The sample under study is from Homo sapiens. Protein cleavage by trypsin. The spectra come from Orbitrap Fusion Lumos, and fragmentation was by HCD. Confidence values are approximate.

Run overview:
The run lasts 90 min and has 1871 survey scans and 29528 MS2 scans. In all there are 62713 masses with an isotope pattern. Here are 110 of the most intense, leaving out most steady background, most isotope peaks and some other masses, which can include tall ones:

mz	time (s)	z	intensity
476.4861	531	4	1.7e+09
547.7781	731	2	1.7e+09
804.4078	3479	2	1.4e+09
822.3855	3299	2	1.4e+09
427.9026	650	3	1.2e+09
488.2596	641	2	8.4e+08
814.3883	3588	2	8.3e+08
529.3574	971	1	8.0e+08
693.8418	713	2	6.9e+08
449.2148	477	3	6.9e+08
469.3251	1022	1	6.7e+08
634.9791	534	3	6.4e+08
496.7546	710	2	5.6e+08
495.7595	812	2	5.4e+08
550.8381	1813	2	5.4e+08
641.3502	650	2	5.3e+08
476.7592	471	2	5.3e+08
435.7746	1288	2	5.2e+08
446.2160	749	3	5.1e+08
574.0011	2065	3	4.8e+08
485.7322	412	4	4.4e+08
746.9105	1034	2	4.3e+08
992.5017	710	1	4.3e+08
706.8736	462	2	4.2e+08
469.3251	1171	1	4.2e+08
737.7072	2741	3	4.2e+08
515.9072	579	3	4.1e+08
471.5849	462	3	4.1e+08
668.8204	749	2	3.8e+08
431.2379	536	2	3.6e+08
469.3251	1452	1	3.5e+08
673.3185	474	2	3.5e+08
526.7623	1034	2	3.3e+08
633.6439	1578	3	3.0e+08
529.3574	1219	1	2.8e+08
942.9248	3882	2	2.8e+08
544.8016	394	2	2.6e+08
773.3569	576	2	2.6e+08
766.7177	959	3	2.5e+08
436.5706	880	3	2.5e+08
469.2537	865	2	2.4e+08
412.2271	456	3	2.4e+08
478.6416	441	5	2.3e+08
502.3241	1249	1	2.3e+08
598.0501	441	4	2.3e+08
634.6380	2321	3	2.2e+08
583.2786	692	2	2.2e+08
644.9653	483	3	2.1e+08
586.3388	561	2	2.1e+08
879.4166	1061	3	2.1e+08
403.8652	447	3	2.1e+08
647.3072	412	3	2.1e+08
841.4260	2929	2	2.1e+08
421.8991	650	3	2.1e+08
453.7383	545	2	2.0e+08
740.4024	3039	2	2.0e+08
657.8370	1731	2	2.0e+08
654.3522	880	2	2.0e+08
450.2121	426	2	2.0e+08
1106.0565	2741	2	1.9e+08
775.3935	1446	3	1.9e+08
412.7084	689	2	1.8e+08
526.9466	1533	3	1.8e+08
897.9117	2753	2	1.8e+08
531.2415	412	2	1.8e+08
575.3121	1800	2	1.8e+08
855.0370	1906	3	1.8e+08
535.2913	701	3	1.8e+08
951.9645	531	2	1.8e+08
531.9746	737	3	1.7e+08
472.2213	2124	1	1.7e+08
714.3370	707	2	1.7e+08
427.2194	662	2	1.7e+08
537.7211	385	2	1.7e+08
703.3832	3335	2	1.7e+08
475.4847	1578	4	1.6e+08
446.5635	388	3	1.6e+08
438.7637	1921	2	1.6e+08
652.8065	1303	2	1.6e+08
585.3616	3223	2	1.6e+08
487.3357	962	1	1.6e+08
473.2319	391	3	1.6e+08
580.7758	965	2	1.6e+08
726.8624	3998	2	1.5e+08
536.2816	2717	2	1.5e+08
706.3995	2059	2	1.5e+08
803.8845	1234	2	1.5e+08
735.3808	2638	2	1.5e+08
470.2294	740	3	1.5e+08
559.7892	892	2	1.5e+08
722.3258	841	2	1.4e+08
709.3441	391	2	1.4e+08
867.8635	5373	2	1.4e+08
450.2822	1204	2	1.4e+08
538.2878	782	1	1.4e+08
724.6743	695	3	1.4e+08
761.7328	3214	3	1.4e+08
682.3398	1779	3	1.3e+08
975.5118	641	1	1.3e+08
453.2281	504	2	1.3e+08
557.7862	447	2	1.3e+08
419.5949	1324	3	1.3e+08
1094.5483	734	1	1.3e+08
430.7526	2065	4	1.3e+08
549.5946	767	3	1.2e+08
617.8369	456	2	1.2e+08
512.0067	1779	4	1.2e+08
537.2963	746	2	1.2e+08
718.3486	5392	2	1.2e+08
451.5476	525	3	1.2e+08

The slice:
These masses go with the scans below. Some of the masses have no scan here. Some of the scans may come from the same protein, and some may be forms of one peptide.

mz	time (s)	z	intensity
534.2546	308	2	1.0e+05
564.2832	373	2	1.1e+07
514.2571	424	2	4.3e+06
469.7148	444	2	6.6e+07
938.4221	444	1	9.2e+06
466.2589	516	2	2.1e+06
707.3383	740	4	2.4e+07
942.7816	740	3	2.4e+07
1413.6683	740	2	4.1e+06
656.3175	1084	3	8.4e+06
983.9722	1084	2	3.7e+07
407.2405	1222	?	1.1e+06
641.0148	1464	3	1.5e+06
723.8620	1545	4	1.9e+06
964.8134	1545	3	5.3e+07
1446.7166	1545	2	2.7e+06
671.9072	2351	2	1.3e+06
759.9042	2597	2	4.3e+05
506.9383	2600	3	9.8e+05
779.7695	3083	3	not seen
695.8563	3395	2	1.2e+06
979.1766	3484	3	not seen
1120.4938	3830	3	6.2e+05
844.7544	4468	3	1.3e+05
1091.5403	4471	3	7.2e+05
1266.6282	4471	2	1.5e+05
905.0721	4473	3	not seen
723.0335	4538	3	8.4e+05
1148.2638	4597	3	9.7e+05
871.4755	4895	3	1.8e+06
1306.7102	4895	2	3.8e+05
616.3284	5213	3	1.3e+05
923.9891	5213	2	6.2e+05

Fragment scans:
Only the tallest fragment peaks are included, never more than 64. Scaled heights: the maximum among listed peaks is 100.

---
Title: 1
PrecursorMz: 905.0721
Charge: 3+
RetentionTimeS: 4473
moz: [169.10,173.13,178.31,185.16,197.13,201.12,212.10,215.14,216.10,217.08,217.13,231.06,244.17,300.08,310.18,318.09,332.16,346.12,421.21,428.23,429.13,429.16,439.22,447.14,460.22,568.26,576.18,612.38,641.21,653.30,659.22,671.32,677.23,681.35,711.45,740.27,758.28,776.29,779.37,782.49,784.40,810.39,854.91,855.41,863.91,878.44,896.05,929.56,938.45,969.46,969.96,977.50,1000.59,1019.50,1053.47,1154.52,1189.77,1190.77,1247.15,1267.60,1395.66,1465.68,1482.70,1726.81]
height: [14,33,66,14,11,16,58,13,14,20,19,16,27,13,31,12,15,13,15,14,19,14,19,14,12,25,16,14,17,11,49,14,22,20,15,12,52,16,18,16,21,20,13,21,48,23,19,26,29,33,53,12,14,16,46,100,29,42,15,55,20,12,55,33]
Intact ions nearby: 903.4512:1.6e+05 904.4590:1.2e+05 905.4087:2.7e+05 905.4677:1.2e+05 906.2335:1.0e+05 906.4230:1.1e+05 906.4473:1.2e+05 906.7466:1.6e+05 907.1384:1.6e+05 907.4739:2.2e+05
Proposed sequence: DDSEETVPNPFSQLTDQELEEYK, 99%
Identified fragments: int(TV-28) = 173.13, int(VP) = 197.13, int(TV) = 201.12, int(PN) = 212.10, int(LT) = 215.14, int(SQ) = 216.10, int(SE) = 217.08, b2 = 231.06, b3-18 = 300.08, y2 = 310.18, b3 = 318.09, int(PFS) = 332.16, int(SEE) = 346.12, y3-18 = 421.21, b4-18 = 429.13, y3 = 439.22, b4 = 447.14, int(PFSQ) = 460.22, y4 = 568.26, b5 = 576.18, b6-18 = 659.22, int(PNPFSQ) = 671.32, b6 = 677.23, y5 = 681.35, b7-18 = 758.28, b7 = 776.29, y6 = 810.39, y14-18^2 = 854.91, y14-18^2+i = 855.41, y14^2 = 863.91, y7 = 938.45, y16^2 = 969.46, y16^2+i = 969.96, y8 = 1053.47, y9 = 1154.52, y10 = 1267.60, y11 = 1395.66, y12-17 = 1465.68, y12 = 1482.70, y14 = 1726.81

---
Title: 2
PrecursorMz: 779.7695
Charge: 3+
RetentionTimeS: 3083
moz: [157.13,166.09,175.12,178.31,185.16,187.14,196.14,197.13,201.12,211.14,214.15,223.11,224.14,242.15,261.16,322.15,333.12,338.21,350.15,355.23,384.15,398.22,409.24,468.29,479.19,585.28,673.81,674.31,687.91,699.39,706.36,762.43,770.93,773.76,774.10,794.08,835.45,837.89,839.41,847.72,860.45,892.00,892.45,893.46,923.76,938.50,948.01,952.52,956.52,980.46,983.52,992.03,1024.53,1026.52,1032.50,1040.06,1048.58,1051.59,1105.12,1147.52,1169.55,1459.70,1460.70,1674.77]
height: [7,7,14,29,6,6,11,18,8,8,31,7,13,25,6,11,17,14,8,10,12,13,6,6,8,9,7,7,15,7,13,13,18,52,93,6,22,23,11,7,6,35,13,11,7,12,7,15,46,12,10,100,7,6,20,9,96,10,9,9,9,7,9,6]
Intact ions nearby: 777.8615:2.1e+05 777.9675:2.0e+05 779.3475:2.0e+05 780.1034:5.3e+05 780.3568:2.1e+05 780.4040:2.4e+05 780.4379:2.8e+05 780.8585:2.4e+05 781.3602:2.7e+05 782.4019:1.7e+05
Proposed sequence: QLIAELENKNREILQEIQR, 90%
Identified fragments: y1 = 175.12, a2 = 214.15, b2-18 = 224.14, b2 = 242.15, b3-17 = 338.21, b3 = 355.23, b4-17 = 409.24, y17^3 = 699.39, y12^2 = 770.93, precursor-18^3 = 773.76, precursor-17^3 = 774.10, y13^2 = 835.45, y14^2 = 892.00, y15-17^2 = 948.01, b16-18^2 = 952.52, y15^2 = 956.52, y16-17^2 = 983.52, y16^2 = 992.03, y17-17^2 = 1040.06, y17^2 = 1048.58, y18^2 = 1105.12

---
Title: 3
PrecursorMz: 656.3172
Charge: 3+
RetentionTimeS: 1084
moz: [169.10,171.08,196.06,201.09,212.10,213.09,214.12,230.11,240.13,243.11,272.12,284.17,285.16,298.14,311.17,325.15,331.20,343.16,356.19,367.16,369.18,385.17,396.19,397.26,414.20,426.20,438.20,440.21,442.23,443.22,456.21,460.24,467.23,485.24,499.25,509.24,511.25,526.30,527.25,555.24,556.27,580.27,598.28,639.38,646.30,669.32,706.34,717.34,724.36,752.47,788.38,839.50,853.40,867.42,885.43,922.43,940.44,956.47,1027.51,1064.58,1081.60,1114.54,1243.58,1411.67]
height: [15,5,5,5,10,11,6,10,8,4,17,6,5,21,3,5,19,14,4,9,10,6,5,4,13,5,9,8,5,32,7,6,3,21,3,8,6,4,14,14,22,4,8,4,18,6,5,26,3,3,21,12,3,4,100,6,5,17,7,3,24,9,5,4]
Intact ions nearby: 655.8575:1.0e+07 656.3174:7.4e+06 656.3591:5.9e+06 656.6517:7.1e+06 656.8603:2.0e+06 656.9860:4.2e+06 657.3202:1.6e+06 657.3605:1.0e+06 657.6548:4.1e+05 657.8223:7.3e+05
Proposed sequence: AAEAAAAPAESAAPAAGEEPSK, 99%
Identified fragments: int(AP) = 169.10, int(AE) = 201.09, int(SAA-18) = 212.10, int(AAA) = 214.12, int(SAA) = 230.11, int(AAP) = 240.13, b3 = 272.12, int(AAAA) = 285.16, int(PAE) = 298.14, int(AAAP) = 311.17, b4-18 = 325.15, y3 = 331.20, b4 = 343.16, int(APAE) = 369.18, int(PAES) = 385.17, b5-18 = 396.19, b5 = 414.20, int(PAAGE) = 426.20, y4-18 = 442.23, y9^2 = 443.22, int(PAESA) = 456.21, y4 = 460.24, b6-18 = 467.23, b6 = 485.24, int(PAESAA) = 527.25, int(PAAGEE) = 555.24, b7 = 556.27, y6 = 646.30, y15^2 = 706.34, y7 = 717.34, b9 = 724.36, y8 = 788.38, b10 = 853.40, y9-18 = 867.42, y9 = 885.43, b11-18 = 922.43, b11 = 940.44, y10 = 956.47, y11 = 1027.51, y12 = 1114.54, y13 = 1243.58, y15 = 1411.67

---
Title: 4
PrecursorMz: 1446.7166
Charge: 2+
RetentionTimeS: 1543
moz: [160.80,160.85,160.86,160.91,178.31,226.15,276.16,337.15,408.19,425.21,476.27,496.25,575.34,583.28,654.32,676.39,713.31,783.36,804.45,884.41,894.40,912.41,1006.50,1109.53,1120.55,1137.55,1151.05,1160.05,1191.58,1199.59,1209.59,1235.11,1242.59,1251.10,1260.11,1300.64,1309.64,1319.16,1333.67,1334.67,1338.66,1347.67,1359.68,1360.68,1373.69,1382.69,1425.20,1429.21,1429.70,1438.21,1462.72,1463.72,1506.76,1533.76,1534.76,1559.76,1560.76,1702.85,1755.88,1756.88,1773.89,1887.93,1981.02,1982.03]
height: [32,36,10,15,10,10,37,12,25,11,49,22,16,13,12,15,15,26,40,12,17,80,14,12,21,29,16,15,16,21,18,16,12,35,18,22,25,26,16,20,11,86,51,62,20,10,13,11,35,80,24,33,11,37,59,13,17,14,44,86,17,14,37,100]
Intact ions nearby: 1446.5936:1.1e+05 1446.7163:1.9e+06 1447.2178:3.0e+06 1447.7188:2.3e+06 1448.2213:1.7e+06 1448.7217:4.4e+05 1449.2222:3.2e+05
Proposed sequence: AQGPAASAEEPKPVEAPAANSDQTVTVKE, 99%
Identified fragments: int(PK) = 226.15, y2 = 276.16, b4-17 = 337.15, b5-17 = 408.19, b5 = 425.21, y4 = 476.27, b6 = 496.25, y5 = 575.34, b7 = 583.28, b8 = 654.32, y6 = 676.39, b9 = 783.36, y7 = 804.45, a10 = 884.41, b10-18 = 894.40, b10 = 912.41, y9 = 1006.50, y10 = 1120.55, b12 = 1137.55, b24-17^2 = 1151.05, y11 = 1191.58, b26-17^2 = 1251.10, b27-17^2 = 1300.64, y26-18^2 = 1309.64, b14 = 1333.67, b14+i = 1334.67, y27-17^2 = 1338.66, y13 = 1359.68, y13+i = 1360.68, precursor-17^2 = 1438.21, b15 = 1462.72, b15+i = 1463.72, b16 = 1533.76, b16+i = 1534.76, y15 = 1559.76, y15+i = 1560.76, y17 = 1755.88, y17+i = 1756.88, y19 = 1981.02

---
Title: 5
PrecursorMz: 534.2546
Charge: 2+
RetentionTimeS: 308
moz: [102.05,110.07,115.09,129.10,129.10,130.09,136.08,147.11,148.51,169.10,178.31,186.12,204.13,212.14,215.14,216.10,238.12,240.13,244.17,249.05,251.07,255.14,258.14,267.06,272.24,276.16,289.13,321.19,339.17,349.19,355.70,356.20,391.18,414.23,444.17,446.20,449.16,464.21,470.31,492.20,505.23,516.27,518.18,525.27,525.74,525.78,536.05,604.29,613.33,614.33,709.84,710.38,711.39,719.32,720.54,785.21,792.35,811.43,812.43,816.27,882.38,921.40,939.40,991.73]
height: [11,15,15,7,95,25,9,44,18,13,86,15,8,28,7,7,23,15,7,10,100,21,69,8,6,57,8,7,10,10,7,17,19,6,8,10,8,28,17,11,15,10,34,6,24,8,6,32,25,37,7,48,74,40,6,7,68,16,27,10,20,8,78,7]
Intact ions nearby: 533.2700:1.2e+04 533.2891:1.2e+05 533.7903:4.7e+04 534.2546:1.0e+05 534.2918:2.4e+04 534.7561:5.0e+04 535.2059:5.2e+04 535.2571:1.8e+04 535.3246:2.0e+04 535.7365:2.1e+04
Proposed sequence: KGYN[Deamidated]VNDEK, 99%
Identified fragments: imm. E = 102.05, y1-18 = 129.10, y1-17 = 130.09, imm. Y = 136.08, y1 = 147.11, b2-17 = 169.10, b2 = 186.12, y2-18 = 258.14, y2 = 276.16, a3 = 321.19, b6^2 = 339.17, b3 = 349.19, y3 = 391.18, int(N[Deamidated]VND) = 444.17, b4-18 = 446.20, b4 = 464.21, y4 = 505.23, precursor-17^2 = 525.74, y5 = 604.29, y6 = 719.32, b7 = 792.35, y7 = 882.38, b8 = 921.40, y8 = 939.40

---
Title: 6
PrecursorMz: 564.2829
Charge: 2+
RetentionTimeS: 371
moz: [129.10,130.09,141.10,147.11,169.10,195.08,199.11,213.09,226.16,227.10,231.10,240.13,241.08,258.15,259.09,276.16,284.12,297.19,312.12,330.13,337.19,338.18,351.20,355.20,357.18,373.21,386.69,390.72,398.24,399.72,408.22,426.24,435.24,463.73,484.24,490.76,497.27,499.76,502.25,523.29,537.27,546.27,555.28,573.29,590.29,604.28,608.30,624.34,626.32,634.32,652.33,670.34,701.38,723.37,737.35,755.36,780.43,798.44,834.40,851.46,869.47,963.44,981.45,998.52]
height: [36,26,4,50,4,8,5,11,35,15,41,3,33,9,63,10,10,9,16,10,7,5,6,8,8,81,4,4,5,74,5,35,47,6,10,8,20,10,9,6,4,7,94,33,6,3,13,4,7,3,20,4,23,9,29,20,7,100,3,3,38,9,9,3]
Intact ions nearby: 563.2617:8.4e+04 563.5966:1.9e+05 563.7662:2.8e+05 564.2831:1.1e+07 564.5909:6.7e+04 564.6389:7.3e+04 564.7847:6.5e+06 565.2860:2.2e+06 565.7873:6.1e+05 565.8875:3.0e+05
Proposed sequence: EEAPKAEPEK, 99%
Identified fragments: y1-18 = 129.10, y1-17 = 130.09, int(AP-28) = 141.10, y1 = 147.11, int(AP) = 169.10, int(EP-28) = 199.11, int(PK) = 226.16, int(EP) = 227.10, a2 = 231.10, b2-18 = 241.08, y2-18 = 258.15, b2 = 259.09, y2 = 276.16, int(APK) = 297.19, b3-18 = 312.12, b3 = 330.13, y6^2 = 351.20, y3-18 = 355.20, y3 = 373.21, y7-18^2 = 390.72, y7^2 = 399.72, y8-18^2 = 426.24, y8^2 = 435.24, y4-18 = 484.24, y9-18^2 = 490.76, y9^2 = 499.76, y4 = 502.25, int(PKAEP) = 523.29, b5-18 = 537.27, b5 = 555.28, y5 = 573.29, b6-18 = 608.30, b6 = 626.32, int(PKAEPE) = 652.33, y6 = 701.38, b7-18 = 737.35, b7 = 755.36, y7-18 = 780.43, y7 = 798.44, b8-18 = 834.40, y8-18 = 851.46, y8 = 869.47, b9-18 = 963.44, b9 = 981.45, y9 = 998.52

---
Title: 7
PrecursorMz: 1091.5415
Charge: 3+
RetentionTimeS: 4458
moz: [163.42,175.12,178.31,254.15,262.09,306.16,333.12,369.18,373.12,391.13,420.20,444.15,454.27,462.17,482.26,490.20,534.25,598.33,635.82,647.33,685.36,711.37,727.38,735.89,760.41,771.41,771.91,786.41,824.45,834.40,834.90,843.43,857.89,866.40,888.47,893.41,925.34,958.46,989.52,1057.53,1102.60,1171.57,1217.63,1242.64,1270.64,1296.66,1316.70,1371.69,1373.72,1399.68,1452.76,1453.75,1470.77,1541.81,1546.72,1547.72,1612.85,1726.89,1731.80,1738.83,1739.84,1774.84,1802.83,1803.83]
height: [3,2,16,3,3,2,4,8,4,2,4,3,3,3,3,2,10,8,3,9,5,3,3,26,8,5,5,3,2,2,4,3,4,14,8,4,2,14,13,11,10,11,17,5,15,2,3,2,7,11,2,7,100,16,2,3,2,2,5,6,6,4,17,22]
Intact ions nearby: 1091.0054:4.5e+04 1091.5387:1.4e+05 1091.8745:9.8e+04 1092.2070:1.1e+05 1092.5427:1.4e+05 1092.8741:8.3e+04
Proposed sequence: DLRNVSTGDVNVEM[Oxidation]NAAPGVDLTQLLNNMR, 99%
Identified fragments: y1 = 175.12, int(PGV) = 254.15, int(M[Oxidation]N) = 262.09, y2 = 306.16, int(M[Oxidation]NA) = 333.12, int(PGVD) = 369.18, int(EM[Oxidation]N-18) = 373.12, int(EM[Oxidation]N) = 391.13, y3 = 420.20, int(EM[Oxidation]NA) = 462.17, int(PGVDL) = 482.26, int(NVEM[Oxidation]) = 490.20, y4 = 534.25, b5 = 598.33, b12^2 = 635.82, y5 = 647.33, b6 = 685.36, y13-17^2 = 727.38, y13^2 = 735.89, y6 = 760.41, y14^2 = 771.41, y14^2+i = 771.91, b7 = 786.41, b8 = 843.43, b16-17^2 = 857.89, b16^2 = 866.40, y7 = 888.47, b17-17^2 = 893.41, b9 = 958.46, y8 = 989.52, b10 = 1057.53, y9 = 1102.60, b11 = 1171.57, y10 = 1217.63, a12 = 1242.64, b12 = 1270.64, y11 = 1316.70, a13 = 1371.69, y12 = 1373.72, b13 = 1399.68, y13-18 = 1452.76, y13-17 = 1453.75, y13 = 1470.77, y14 = 1541.81, b14 = 1546.72, b14+i = 1547.72, y15 = 1612.85, y16 = 1726.89, b16 = 1731.80, b17-64 = 1738.83, b17-64+i = 1739.84, a17 = 1774.84, b17 = 1802.83, b17+i = 1803.83

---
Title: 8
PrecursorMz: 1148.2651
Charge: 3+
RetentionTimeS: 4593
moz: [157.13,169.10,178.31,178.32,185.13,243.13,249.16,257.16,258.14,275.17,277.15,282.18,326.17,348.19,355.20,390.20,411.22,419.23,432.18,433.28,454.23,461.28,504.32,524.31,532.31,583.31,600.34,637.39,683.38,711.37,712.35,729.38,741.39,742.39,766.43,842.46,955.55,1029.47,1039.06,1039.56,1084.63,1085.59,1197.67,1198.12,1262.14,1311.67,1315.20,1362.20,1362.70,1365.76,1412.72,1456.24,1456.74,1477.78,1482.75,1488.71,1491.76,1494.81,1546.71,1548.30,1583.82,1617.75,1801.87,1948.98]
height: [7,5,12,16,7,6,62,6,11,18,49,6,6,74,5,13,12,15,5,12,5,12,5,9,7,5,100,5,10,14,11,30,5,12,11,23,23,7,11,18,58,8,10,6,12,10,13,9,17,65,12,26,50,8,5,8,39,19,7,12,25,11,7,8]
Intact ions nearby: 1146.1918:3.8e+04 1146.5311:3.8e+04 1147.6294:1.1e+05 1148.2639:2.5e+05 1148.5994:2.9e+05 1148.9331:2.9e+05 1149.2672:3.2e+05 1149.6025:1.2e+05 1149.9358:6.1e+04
Proposed sequence: YIAIASTTVETTDPEKEVEPALELLEPIDQK, 99%
Identified fragments: int(IA-28) = 157.13, int(PA) = 169.10, int(IA) = 185.13, int(LE) = 243.13, a2 = 249.16, y2-18 = 257.16, y2-17 = 258.14, y2 = 275.17, b2 = 277.15, int(PAL) = 282.18, int(VEP) = 326.17, b3 = 348.19, int(PEK) = 355.20, y3 = 390.20, int(EPAL) = 411.22, a4 = 433.28, int(PIDQ) = 454.23, b4 = 461.28, a5 = 504.32, int(PALEL) = 524.31, b5 = 532.31, y5-17 = 583.31, y5 = 600.34, int(PALELL) = 637.39, y12^2 = 683.38, y6-18 = 711.37, y6-17 = 712.35, y6 = 729.38, y7 = 842.46, y8 = 955.55, y18^2 = 1039.06, y18^2+i = 1039.56, y10 = 1197.67, y22^2 = 1262.14, y23^2 = 1311.67, y24^2 = 1362.20, y24^2+i = 1362.70, y12 = 1365.76, y25^2 = 1412.72, y26^2 = 1456.24, y26^2+i = 1456.74, y13-17 = 1477.78, y27-18^2 = 1482.75, y27^2 = 1491.76, y13 = 1494.81, y28^2 = 1548.30, y29^2 = 1583.82, b18 = 1948.98

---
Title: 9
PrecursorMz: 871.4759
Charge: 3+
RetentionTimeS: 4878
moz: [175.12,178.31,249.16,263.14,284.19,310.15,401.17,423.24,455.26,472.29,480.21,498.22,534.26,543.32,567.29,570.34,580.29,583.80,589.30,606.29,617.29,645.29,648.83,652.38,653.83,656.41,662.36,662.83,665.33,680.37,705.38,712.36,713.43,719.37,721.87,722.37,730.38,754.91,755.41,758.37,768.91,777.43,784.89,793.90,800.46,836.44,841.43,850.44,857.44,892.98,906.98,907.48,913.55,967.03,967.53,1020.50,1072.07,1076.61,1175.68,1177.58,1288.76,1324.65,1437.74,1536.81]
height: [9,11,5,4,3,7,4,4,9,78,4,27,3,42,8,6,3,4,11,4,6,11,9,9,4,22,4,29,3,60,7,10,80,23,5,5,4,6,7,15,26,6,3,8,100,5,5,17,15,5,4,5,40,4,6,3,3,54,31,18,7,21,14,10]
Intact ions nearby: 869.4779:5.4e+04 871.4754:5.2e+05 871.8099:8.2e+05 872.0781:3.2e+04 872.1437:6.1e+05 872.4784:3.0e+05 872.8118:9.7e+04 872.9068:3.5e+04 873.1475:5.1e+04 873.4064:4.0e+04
Proposed sequence: TAHISGLPPSTDFIVYLSGLAPSIR, 99%
Identified fragments: y1 = 175.12, int(VY) = 263.14, b3 = 310.15, int(PSTD) = 401.17, b4 = 423.24, y4-17 = 455.26, y4 = 472.29, int(PPSTD) = 498.22, y5 = 543.32, b6 = 567.29, b12-18^2 = 580.29, b12^2 = 589.30, int(PPSTDF) = 645.29, a7 = 652.38, b13-18^2 = 653.83, y6 = 656.41, b7-18 = 662.36, b13^2 = 662.83, b7 = 680.37, y7 = 713.43, b14^2 = 719.37, b15^2 = 768.91, b8 = 777.43, y8 = 800.46, b16-18^2 = 841.43, b16^2 = 850.44, b17^2 = 906.98, b17^2+i = 907.48, y9 = 913.55, y18^2 = 967.03, y18^2+i = 967.53, y10 = 1076.61, y11 = 1175.68, b12 = 1177.58, y12 = 1288.76, b13 = 1324.65, b14 = 1437.74, b15 = 1536.81

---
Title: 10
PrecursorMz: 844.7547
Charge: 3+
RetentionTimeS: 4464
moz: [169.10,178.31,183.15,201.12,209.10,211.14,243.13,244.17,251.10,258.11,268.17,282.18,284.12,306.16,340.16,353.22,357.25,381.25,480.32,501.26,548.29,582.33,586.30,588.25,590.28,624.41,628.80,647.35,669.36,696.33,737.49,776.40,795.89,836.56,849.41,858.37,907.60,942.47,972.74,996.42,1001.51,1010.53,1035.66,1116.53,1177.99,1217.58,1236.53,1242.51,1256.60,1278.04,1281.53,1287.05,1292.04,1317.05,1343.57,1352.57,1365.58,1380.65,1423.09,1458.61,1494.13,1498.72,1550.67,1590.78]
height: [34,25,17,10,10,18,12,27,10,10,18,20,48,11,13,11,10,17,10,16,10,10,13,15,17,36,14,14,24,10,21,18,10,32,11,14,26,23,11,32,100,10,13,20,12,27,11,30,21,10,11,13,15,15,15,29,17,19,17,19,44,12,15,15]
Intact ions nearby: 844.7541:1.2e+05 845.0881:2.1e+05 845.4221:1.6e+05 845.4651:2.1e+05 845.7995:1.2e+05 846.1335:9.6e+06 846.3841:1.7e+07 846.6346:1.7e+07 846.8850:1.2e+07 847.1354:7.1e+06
Proposed sequence: IENPNQFVPLYTDPQEVLEMR, 99%
Identified fragments: b2 = 243.13, y2 = 306.16, int(PNQ) = 340.16, y8^2 = 501.26, y4 = 548.29, int(PNQFV) = 586.30, int(PLYTD) = 590.28, y5 = 647.35, b6 = 696.33, y6 = 776.40, y13^2 = 795.89, b8 = 942.47, y8 = 1001.51, y9 = 1116.53, y10 = 1217.58, y11 = 1380.65, y13 = 1590.78

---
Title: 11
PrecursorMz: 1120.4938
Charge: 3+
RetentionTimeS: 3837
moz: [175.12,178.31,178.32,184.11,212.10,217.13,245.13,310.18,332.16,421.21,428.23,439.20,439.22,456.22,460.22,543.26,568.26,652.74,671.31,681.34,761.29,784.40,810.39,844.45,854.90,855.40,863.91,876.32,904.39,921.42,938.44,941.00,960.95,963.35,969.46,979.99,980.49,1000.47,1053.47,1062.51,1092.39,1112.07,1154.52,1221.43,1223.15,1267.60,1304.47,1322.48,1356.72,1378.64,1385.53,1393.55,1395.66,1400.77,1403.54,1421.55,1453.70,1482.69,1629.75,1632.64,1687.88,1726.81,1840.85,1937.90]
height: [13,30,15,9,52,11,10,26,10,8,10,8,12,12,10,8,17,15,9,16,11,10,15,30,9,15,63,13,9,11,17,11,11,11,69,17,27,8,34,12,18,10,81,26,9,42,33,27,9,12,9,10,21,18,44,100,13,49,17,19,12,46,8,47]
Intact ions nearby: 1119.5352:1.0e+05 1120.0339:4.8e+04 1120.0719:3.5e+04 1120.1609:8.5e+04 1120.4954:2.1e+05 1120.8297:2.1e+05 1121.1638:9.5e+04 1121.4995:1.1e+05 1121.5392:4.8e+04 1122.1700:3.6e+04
Proposed sequence: GDEDTKDDSEETVPNPFSQLTDQELEEYK as its M+1 isotope, 99%
Identified fragments: int(PN-28) = 184.11, int(PN) = 212.10, int(PF-28) = 217.13, int(PF) = 245.13, y2 = 310.18, int(PFS) = 332.16, y3-18 = 421.21, y3 = 439.22, int(PNPF) = 456.22, int(PFSQ) = 460.22, int(PNPFS) = 543.26, y4 = 568.26, b12-18^2 = 652.74, int(PNPFSQ) = 671.31, y5 = 681.34, b7 = 761.29, y6 = 810.39, y14-18^2 = 854.90, y14-17^2 = 855.40, y14^2 = 863.91, b8 = 876.32, y7-17 = 921.42, y7 = 938.44, y16-17^2 = 960.95, b9 = 963.35, y16^2 = 969.46, y8 = 1053.47, b10 = 1092.39, y9 = 1154.52, b11 = 1221.43, y10 = 1267.60, b12-18 = 1304.47, b12 = 1322.48, y11-17 = 1378.64, a13 = 1393.55, y11 = 1395.66, b13-18 = 1403.54, b13 = 1421.55, y12 = 1482.69, y13 = 1629.75, b15 = 1632.64, y14 = 1726.81, y15 = 1840.85, y16 = 1937.90

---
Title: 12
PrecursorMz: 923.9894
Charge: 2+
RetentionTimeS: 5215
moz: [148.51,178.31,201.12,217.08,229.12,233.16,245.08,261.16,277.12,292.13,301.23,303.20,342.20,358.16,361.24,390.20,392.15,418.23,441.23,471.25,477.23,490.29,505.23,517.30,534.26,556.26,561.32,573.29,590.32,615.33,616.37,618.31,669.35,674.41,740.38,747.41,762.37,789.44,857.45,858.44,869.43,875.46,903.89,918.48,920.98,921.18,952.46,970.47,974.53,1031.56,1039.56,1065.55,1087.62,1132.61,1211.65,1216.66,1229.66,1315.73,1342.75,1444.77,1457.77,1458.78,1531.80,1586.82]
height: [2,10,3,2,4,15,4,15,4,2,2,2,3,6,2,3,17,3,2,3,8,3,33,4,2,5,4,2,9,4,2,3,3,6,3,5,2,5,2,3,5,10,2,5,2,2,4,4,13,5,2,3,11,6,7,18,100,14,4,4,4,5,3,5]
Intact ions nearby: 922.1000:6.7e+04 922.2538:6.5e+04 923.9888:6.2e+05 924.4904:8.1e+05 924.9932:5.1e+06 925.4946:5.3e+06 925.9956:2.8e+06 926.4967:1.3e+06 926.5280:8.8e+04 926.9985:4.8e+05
Proposed sequence: IFEDIPTLEDLAETLK, 99%
Identified fragments: int(DI-28) = 201.12, int(ED-28) = 217.08, int(DI) = 229.12, a2 = 233.16, int(ED) = 245.08, b2 = 261.16, int(FE) = 277.12, int(EDI) = 358.16, y3 = 361.24, b3 = 390.20, int(FED) = 392.15, int(PTLE) = 441.23, int(LEDL) = 471.25, a4 = 477.23, y4 = 490.29, b4 = 505.23, int(PTLED) = 556.26, y5 = 561.32, a5 = 590.32, y11^2 = 615.33, b5 = 618.31, int(PTLEDL) = 669.35, y6 = 674.41, y7 = 789.44, y15-18^2 = 858.44, y8 = 918.48, y9 = 1031.56, y10 = 1132.61, y11-18 = 1211.65, y11 = 1229.66, y12 = 1342.75, y13 = 1457.77, y13+i = 1458.78, y14 = 1586.82

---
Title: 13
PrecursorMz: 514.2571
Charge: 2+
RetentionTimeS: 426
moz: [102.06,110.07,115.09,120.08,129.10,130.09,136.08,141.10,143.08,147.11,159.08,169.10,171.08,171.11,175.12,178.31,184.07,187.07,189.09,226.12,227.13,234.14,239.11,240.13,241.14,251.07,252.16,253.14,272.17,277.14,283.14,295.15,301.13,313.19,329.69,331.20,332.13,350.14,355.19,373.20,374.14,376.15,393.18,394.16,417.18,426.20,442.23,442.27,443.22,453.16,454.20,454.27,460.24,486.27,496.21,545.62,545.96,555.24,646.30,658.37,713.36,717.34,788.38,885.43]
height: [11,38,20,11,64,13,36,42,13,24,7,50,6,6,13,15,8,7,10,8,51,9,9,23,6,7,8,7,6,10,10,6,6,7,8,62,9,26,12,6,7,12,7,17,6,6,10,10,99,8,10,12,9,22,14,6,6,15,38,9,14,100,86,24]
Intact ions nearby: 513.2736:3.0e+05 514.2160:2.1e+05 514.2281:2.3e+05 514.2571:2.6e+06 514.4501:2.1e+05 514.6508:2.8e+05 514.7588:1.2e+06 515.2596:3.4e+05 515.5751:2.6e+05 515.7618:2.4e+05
Relative to scan 3, this peptide measures about 939.43 Da lighter. Recurring here: that scan's y3, y4, y6, y7, y8, y9 and y9^2.
Proposed sequence: AAPAAGEEPSK, 99%
Identified fragments: imm. E = 102.06, a2 = 115.09, y1-18 = 129.10, y1-17 = 130.09, int(AP-28) = 141.10, b2 = 143.08, y1 = 147.11, int(GE-28) = 159.08, int(AP) = 169.10, int(GE) = 187.07, y2 = 234.14, b3 = 240.13, y3-18 = 313.19, y3 = 331.20, int(PAAGE) = 426.20, y4-18 = 442.23, y9^2 = 443.22, y4 = 460.24, int(PAAGEE) = 555.24, y6 = 646.30, y7 = 717.34, y8 = 788.38, y9 = 885.43

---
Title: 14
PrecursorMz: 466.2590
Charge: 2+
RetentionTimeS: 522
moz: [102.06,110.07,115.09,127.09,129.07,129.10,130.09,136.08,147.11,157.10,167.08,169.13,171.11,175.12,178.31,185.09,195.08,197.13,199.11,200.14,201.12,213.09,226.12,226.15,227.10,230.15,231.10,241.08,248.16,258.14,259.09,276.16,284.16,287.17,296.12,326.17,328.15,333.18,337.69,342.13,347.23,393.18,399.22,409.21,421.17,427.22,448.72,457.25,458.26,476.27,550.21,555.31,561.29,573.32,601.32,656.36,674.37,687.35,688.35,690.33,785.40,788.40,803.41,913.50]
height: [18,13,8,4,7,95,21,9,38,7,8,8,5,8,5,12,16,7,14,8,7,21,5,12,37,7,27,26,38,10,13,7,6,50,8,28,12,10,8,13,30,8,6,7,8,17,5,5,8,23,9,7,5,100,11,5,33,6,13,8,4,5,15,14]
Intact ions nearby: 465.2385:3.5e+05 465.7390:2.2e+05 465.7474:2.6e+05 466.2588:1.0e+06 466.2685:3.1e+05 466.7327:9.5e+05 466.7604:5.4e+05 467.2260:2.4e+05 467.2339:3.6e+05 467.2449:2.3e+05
Proposed sequence: KLELDGEK, 90%
Identified fragments: imm. E = 102.06, y1-18 = 129.10, y1-17 = 130.09, y1 = 147.11, y2-18 = 258.14, y2 = 276.16, y3 = 333.18, precursor-18^2 = 457.25, y5 = 561.29, b6 = 656.36, y6 = 690.33, b7 = 785.40, y7 = 803.41
Another precursor seems to contribute: EETPEVTK (2+), giving y2 = 248.16, b2 = 259.09, y3 = 347.23, y4 = 476.27, y5 = 573.32, y6 = 674.37

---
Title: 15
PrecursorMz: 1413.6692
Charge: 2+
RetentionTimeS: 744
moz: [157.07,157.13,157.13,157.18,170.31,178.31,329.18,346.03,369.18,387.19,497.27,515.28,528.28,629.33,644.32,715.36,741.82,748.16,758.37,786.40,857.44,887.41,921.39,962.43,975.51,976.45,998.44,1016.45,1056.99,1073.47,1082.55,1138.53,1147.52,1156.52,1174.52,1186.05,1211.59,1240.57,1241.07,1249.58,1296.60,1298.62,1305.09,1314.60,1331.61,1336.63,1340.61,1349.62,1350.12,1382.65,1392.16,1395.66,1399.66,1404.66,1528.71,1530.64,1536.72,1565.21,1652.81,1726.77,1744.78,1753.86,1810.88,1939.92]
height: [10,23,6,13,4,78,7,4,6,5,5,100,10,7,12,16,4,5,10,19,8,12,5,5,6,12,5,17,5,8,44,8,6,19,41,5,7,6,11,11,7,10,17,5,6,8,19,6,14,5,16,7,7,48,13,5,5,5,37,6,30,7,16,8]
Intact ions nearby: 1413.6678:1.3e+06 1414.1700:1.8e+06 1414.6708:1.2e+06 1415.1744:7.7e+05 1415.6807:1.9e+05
Proposed sequence: KAEGAATEEEGTPKESEPQAAAEPAEAK, 99%
Identified fragments: b3 = 329.18, b4-17 = 369.18, y5-18 = 497.27, y5 = 515.28, b6 = 528.28, b7 = 629.33, y6 = 644.32, y7 = 715.36, b8 = 758.37, y8 = 786.40, y9 = 857.44, b9 = 887.41, b19-18^2 = 976.45, b10-18 = 998.44, b10 = 1016.45, b11 = 1073.47, y11 = 1082.55, b23-18^2 = 1147.52, b23^2 = 1156.52, b12 = 1174.52, y12 = 1211.59, b25^2 = 1240.57, y25-17^2 = 1241.07, y25^2 = 1249.58, y13 = 1298.62, b26^2 = 1305.09, b27-18^2 = 1331.61, b27^2 = 1340.61, y27^2 = 1349.62, y27^2+i = 1350.12, b14-17 = 1382.65, b14 = 1399.66, precursor-18^2 = 1404.66, b15 = 1528.71, y16 = 1652.81, b17-18 = 1726.77, b17 = 1744.78, y17 = 1753.86, y18 = 1810.88, y19 = 1939.92

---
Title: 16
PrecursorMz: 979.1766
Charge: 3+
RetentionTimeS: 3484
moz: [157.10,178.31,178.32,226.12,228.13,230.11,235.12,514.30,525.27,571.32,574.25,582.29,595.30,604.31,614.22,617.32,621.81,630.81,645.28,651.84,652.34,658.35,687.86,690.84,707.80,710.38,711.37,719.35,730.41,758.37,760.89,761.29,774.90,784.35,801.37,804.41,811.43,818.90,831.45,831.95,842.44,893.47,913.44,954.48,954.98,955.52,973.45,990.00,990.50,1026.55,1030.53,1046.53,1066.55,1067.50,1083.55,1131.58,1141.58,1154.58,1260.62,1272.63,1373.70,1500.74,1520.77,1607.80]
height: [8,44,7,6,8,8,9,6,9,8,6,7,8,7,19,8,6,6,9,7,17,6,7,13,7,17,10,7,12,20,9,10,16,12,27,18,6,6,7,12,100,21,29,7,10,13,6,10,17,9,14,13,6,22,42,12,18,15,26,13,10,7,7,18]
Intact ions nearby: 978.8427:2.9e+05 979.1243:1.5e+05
Proposed sequence: KEHGSLPQQTTLLDLMDALPSSGPAAQK as its M+2 isotope, 90%
Identified fragments: int(GPA) = 226.12, y5 = 514.30, y6 = 571.32, b11-18^2 = 595.30, b11^2 = 604.31, b12-18^2 = 651.84, b6 = 652.34, y7 = 658.35, b14^2 = 774.90, b15^2 = 831.45, b15^2+i = 831.95, y9 = 842.44, b17^2 = 954.48, b17^2+i = 954.98, y10 = 955.52, b18^2 = 990.00, b18^2+i = 990.50, b19^2 = 1046.53, y12 = 1141.58, y13 = 1272.63, y15 = 1500.74

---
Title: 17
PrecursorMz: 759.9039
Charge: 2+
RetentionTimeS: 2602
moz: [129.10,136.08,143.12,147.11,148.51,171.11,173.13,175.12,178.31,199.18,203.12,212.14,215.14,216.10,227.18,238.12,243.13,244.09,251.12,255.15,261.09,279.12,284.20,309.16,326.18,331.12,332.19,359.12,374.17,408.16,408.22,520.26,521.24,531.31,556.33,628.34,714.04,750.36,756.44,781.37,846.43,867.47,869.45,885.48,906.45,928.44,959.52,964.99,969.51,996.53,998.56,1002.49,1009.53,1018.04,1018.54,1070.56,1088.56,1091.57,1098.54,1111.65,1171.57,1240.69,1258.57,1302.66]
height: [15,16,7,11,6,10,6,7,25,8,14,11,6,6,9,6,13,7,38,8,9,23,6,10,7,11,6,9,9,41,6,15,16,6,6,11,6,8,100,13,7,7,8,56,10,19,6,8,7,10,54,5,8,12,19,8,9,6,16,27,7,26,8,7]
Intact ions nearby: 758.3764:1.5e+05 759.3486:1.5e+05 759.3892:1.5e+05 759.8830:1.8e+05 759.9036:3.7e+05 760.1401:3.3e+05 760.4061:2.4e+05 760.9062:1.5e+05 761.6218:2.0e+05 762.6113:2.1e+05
Proposed sequence: FMELLEPLNERK, 99%
Identified fragments: y1-18 = 129.10, y1 = 147.11, int(LL-28) = 199.18, int(EL-28) = 215.14, int(NE-28) = 216.10, int(LL) = 227.18, int(EL) = 243.13, int(NE) = 244.09, a2 = 251.12, int(ME) = 261.09, b2 = 279.12, int(MEL) = 374.17, b3 = 408.16, b4 = 521.24, y9^2 = 556.33, y6 = 756.44, y7-18 = 867.47, y7 = 885.48, y8 = 998.56, y9 = 1111.65, y10 = 1240.69

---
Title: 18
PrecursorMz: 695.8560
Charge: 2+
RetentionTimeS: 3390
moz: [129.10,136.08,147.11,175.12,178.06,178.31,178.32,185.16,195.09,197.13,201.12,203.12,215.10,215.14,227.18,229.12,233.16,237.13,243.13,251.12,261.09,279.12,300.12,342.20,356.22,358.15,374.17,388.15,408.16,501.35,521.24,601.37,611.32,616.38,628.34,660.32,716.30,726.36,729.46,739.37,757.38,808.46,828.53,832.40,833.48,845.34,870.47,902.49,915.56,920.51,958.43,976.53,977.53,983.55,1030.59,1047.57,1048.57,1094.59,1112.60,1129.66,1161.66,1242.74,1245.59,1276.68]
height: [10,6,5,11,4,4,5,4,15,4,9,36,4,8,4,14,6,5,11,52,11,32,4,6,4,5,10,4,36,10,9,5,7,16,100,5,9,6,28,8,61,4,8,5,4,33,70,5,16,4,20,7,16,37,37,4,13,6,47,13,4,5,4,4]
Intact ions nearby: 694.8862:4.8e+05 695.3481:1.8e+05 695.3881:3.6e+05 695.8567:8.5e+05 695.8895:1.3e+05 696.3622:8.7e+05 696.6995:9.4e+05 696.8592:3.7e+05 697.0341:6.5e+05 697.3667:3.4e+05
Relative to scan 17, the neutral mass is about 128.10 Da lighter. Recurring here: that scan's b2, b3 and b4. Moved by the same mass: scan 17's y6 to 628.34 (y5 here), y7 to 757.38 (y6 here), y8 to 870.47 (y7 here), y9 to 983.55 (y8 here), y10 to 1112.60 (y9 here).
Proposed sequence: FMELLEPLNER, 99%
Identified fragments: y1 = 175.12, int(EL-28) = 215.14, int(LL) = 227.18, int(EL) = 243.13, a2 = 251.12, int(ME) = 261.09, b2 = 279.12, int(ELL) = 356.22, int(MEL) = 374.17, b3 = 408.16, b4 = 521.24, y5-17 = 611.32, y5 = 628.34, y6-18 = 739.37, y6 = 757.38, y7 = 870.47, y8 = 983.55, y9-18 = 1094.59, y9 = 1112.60
Another precursor seems to contribute: GHYTEGAELVDSVLDVVRK (3+), giving y1 = 147.11, b2 = 195.09, b3 = 358.15, y4 = 501.35, y5 = 616.38, b7 = 716.30, y6 = 729.46, y7 = 828.53, b8 = 845.34, y8 = 915.56, b9 = 958.43, y9 = 1030.59, y10 = 1129.66, y11 = 1242.74

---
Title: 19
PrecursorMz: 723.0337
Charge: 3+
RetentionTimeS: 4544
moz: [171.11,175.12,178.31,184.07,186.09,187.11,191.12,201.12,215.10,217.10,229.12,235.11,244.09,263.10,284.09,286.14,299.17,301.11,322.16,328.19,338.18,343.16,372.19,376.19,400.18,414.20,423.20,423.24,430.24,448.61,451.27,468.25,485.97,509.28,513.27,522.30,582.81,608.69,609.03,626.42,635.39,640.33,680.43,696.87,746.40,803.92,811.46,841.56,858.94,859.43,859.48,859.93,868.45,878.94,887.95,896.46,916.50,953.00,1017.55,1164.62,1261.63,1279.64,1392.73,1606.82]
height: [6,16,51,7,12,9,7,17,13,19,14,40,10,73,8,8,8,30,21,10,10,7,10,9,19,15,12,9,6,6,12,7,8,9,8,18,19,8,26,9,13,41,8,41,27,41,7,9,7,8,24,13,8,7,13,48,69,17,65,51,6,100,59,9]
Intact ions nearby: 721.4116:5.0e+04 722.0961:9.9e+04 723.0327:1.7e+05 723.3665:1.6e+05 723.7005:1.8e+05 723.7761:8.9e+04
Proposed sequence: FDLGQDVIDFTGH[Oxidation]ALALYR, 75%
Identified fragments: int(LG) = 171.11, y1 = 175.12, int(GQ) = 186.09, int(DV-28) = 187.11, int(DL-28) = 201.12, int(DV) = 215.10, int(DL) = 229.12, a2 = 235.11, int(QD) = 244.09, b2 = 263.10, int(DLG) = 286.14, int(LGQ) = 299.17, int(GQD) = 301.11, int(DVI) = 328.19, y2 = 338.18, int(QDV) = 343.16, b3 = 376.19, int(GQDV) = 400.18, int(DLGQ) = 414.20, y7^2 = 430.24, y3 = 451.27, y9^2 = 509.28, y4 = 522.30, y10^2 = 582.81, y5 = 635.39, y11^2 = 640.33, y12^2 = 696.87, y13^2 = 746.40, y14^2 = 803.92, y15-18^2 = 858.94, y15-17^2 = 859.43, y7 = 859.48, y15-17^2+i = 859.93, y16-17^2 = 887.95, y16^2 = 896.46, y8 = 916.50, y17^2 = 953.00, y9 = 1017.55, y10 = 1164.62, y11-18 = 1261.63, y11 = 1279.64, y12 = 1392.73, y14 = 1606.82

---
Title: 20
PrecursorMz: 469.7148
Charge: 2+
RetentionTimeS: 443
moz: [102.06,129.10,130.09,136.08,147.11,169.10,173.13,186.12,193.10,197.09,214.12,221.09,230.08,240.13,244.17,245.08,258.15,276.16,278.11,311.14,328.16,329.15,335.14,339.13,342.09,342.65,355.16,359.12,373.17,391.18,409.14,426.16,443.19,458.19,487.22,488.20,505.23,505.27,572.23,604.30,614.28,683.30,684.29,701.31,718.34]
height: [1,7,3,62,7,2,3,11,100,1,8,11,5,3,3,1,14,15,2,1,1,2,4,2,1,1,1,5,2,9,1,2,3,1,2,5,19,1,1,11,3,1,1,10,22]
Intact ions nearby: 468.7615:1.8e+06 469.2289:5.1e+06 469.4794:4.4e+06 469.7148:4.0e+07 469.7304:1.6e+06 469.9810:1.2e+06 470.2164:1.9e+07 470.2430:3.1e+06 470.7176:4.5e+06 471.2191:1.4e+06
Against scan 5, this peptide measures about 129.08 Da lighter. The peaks in common include scan 5's y1, y2, y3, y4 and y5. Moved by the same mass: that scan's b4 to 335.14 (b3 here).
Proposed sequence: GYNVNDEK, 99%
Identified fragments: imm. E = 102.06, y1-18 = 129.10, y1-17 = 130.09, imm. Y = 136.08, y1 = 147.11, int(NV-28) = 186.12, a2 = 193.10, int(NV) = 214.12, b2 = 221.09, int(ND) = 230.08, int(DE) = 245.08, y2-18 = 258.15, y2 = 276.16, int(YN) = 278.11, int(NVN) = 328.16, int(VND) = 329.15, b3 = 335.14, int(NDE) = 359.12, y3-18 = 373.17, y3 = 391.18, int(NVND) = 443.19, int(VNDE) = 458.19, y4-18 = 487.22, y4-17 = 488.20, y4 = 505.23, y5 = 604.30, y6-17 = 701.31, y6 = 718.34

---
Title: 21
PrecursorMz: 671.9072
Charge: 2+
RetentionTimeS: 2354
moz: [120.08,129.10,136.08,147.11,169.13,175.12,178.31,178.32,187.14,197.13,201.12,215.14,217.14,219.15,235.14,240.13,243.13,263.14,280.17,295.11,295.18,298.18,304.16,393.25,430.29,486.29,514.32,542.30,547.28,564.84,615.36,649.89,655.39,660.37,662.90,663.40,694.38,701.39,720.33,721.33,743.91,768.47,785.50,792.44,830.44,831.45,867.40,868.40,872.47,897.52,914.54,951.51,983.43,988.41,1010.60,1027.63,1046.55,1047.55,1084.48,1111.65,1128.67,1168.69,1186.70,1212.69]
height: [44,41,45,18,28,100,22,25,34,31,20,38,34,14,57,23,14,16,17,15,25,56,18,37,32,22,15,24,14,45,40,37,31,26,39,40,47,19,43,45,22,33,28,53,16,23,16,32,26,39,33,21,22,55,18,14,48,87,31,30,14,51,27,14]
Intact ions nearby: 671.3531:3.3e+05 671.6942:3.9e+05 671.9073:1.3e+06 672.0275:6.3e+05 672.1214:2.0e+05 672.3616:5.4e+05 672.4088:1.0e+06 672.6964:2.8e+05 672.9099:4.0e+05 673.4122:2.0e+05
Proposed sequence: LTTLELLEVRR, 99%
Identified fragments: y1 = 175.12, a2 = 187.14, b2-18 = 197.13, b2 = 215.14, int(LE) = 243.13, b3-18 = 298.18, y6^2 = 393.25, y3 = 430.29, y8^2 = 514.32, y4-17 = 542.30, y9^2 = 564.84, y10^2 = 615.36, y5-17 = 655.39, precursor-18^2 = 662.90, precursor-18^2+i = 663.40, y6-17 = 768.47, y6 = 785.50, y7-17 = 897.52, y7 = 914.54, y8-17 = 1010.60, y8 = 1027.63, y9-17 = 1111.65, y9 = 1128.67, b10 = 1168.69, y10-17 = 1212.69

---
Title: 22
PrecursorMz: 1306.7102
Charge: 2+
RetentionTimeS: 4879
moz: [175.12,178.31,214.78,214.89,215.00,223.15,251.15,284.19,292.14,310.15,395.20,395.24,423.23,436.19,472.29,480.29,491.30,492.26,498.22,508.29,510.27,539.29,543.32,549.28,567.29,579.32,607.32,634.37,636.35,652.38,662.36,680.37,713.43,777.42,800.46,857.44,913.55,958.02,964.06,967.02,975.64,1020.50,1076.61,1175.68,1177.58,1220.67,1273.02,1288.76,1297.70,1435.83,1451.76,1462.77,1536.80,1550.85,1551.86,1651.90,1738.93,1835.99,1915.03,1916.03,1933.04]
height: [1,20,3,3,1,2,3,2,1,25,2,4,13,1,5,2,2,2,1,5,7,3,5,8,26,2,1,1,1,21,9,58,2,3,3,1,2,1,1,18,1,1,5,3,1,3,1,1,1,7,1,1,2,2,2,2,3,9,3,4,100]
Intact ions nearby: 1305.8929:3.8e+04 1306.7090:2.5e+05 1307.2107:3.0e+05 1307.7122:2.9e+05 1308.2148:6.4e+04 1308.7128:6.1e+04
Same neutral mass as scan 9, in a different charge state and at about the same time. The peaks in common include that scan's y5, y7, y8, y9, y10, y11, y12 and y18^2.
Proposed sequence: TAHISGLPPSTDFIVYLSGLAPSIR, 99%
Identified fragments: y1 = 175.12, int(HI-28) = 223.15, int(HI) = 251.15, b3-18 = 292.14, b3 = 310.15, int(HISG) = 395.20, a4 = 395.24, b4 = 423.23, y4 = 472.29, b5-18 = 492.26, int(PPSTD) = 498.22, b5 = 510.27, a6 = 539.29, y5 = 543.32, b6-18 = 549.28, b6 = 567.29, a7 = 652.38, b7-18 = 662.36, b7 = 680.37, y7 = 713.43, b8 = 777.42, y8 = 800.46, y9 = 913.55, y18-18^2 = 958.02, y18^2 = 967.02, y10 = 1076.61, y11 = 1175.68, b12 = 1177.58, y23^2 = 1220.67, y12 = 1288.76, precursor-18^2 = 1297.70, y13 = 1435.83, b15 = 1536.80, y14 = 1550.85, y14+i = 1551.86, y15 = 1651.90, y16 = 1738.93, y17 = 1835.99, y18-18 = 1915.03, y18-17 = 1916.03, y18 = 1933.04

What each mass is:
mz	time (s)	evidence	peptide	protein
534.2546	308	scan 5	KGYN[Deamidated]VNDEK	BASP1
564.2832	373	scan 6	EEAPKAEPEK	BASP1
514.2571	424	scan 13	AAPAAGEEPSK	BASP1
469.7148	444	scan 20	GYNVNDEK	BASP1
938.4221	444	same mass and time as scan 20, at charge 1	GYNVNDEK	BASP1
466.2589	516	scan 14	KLELDGEK	ADD2
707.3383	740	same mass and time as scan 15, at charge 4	KAEGAATEEEGTPKESEPQAAAEPAEAK	BASP1
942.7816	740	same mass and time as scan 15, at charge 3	KAEGAATEEEGTPKESEPQAAAEPAEAK	BASP1
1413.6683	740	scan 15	KAEGAATEEEGTPKESEPQAAAEPAEAK	BASP1
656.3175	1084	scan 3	AAEAAAAPAESAAPAAGEEPSK	BASP1
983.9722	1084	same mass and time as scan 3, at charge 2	AAEAAAAPAESAAPAAGEEPSK	BASP1
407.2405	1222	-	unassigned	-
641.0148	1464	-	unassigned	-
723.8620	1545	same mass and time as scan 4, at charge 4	AQGPAASAEEPKPVEAPAANSDQTVTVKE	BASP1
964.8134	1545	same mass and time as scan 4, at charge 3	AQGPAASAEEPKPVEAPAANSDQTVTVKE	BASP1
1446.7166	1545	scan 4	AQGPAASAEEPKPVEAPAANSDQTVTVKE	BASP1
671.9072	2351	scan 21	LTTLELLEVRR	SPTBN1
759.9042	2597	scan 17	FMELLEPLNERK	SPTBN1
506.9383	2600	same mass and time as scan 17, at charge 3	FMELLEPLNERK	SPTBN1
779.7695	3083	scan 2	QLIAELENKNREILQEIQR	DTNA (or a close relative)
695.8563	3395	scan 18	FMELLEPLNER	SPTBN1
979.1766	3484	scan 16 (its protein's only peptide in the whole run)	KEHGSLPQQTTLLDLMDALPSSGPAAQK as its M+2 isotope	EPN2 (rests on one peptide)
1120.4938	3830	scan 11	GDEDTKDDSEETVPNPFSQLTDQELEEYK as its M+1 isotope	ADD2
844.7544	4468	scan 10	IENPNQFVPLYTDPQEVLEMR	ADD2
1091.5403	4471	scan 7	DLRNVSTGDVNVEM[Oxidation]NAAPGVDLTQLLNNMR	KRT10 (or a close relative), a contaminant
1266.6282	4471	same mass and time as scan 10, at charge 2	IENPNQFVPLYTDPQEVLEMR	ADD2
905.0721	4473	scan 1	DDSEETVPNPFSQLTDQELEEYK	ADD2
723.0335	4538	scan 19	FDLGQDVIDFTGH[Oxidation]ALALYR (uncertain)	GDI1 (or a close relative), if the peptide is right
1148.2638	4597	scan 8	YIAIASTTVETTDPEKEVEPALELLEPIDQK	GDI1
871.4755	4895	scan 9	TAHISGLPPSTDFIVYLSGLAPSIR	TNC
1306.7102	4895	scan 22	TAHISGLPPSTDFIVYLSGLAPSIR	TNC
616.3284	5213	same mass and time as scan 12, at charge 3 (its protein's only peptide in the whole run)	IFEDIPTLEDLAETLK	IFI16 (rests on one peptide)
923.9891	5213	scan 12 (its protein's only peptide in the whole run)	IFEDIPTLEDLAETLK	IFI16 (rests on one peptide)

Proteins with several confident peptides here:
- Scans 1, 10, 11 and 14: 4 peptides of Beta-adducin (ADD2, P35612). These scans cover residues 479-499, 541-569 and 576-583 of its 726 residues.
- Scans 3, 4, 5, 6, 13, 15 and 20: 7 peptides of Brain acid soluble protein 1 (BASP1, P80723). These scans cover residues 10-18, 25-52, 80-89, 122-143 and 199-227 of its 227 residues.
- Scans 17, 18 and 21: 3 peptides of Spectrin beta chain, non-erythrocytic 1 (SPTBN1, Q01082). These scans cover residues 1467-1478 and 2079-2089 of its 2364 residues.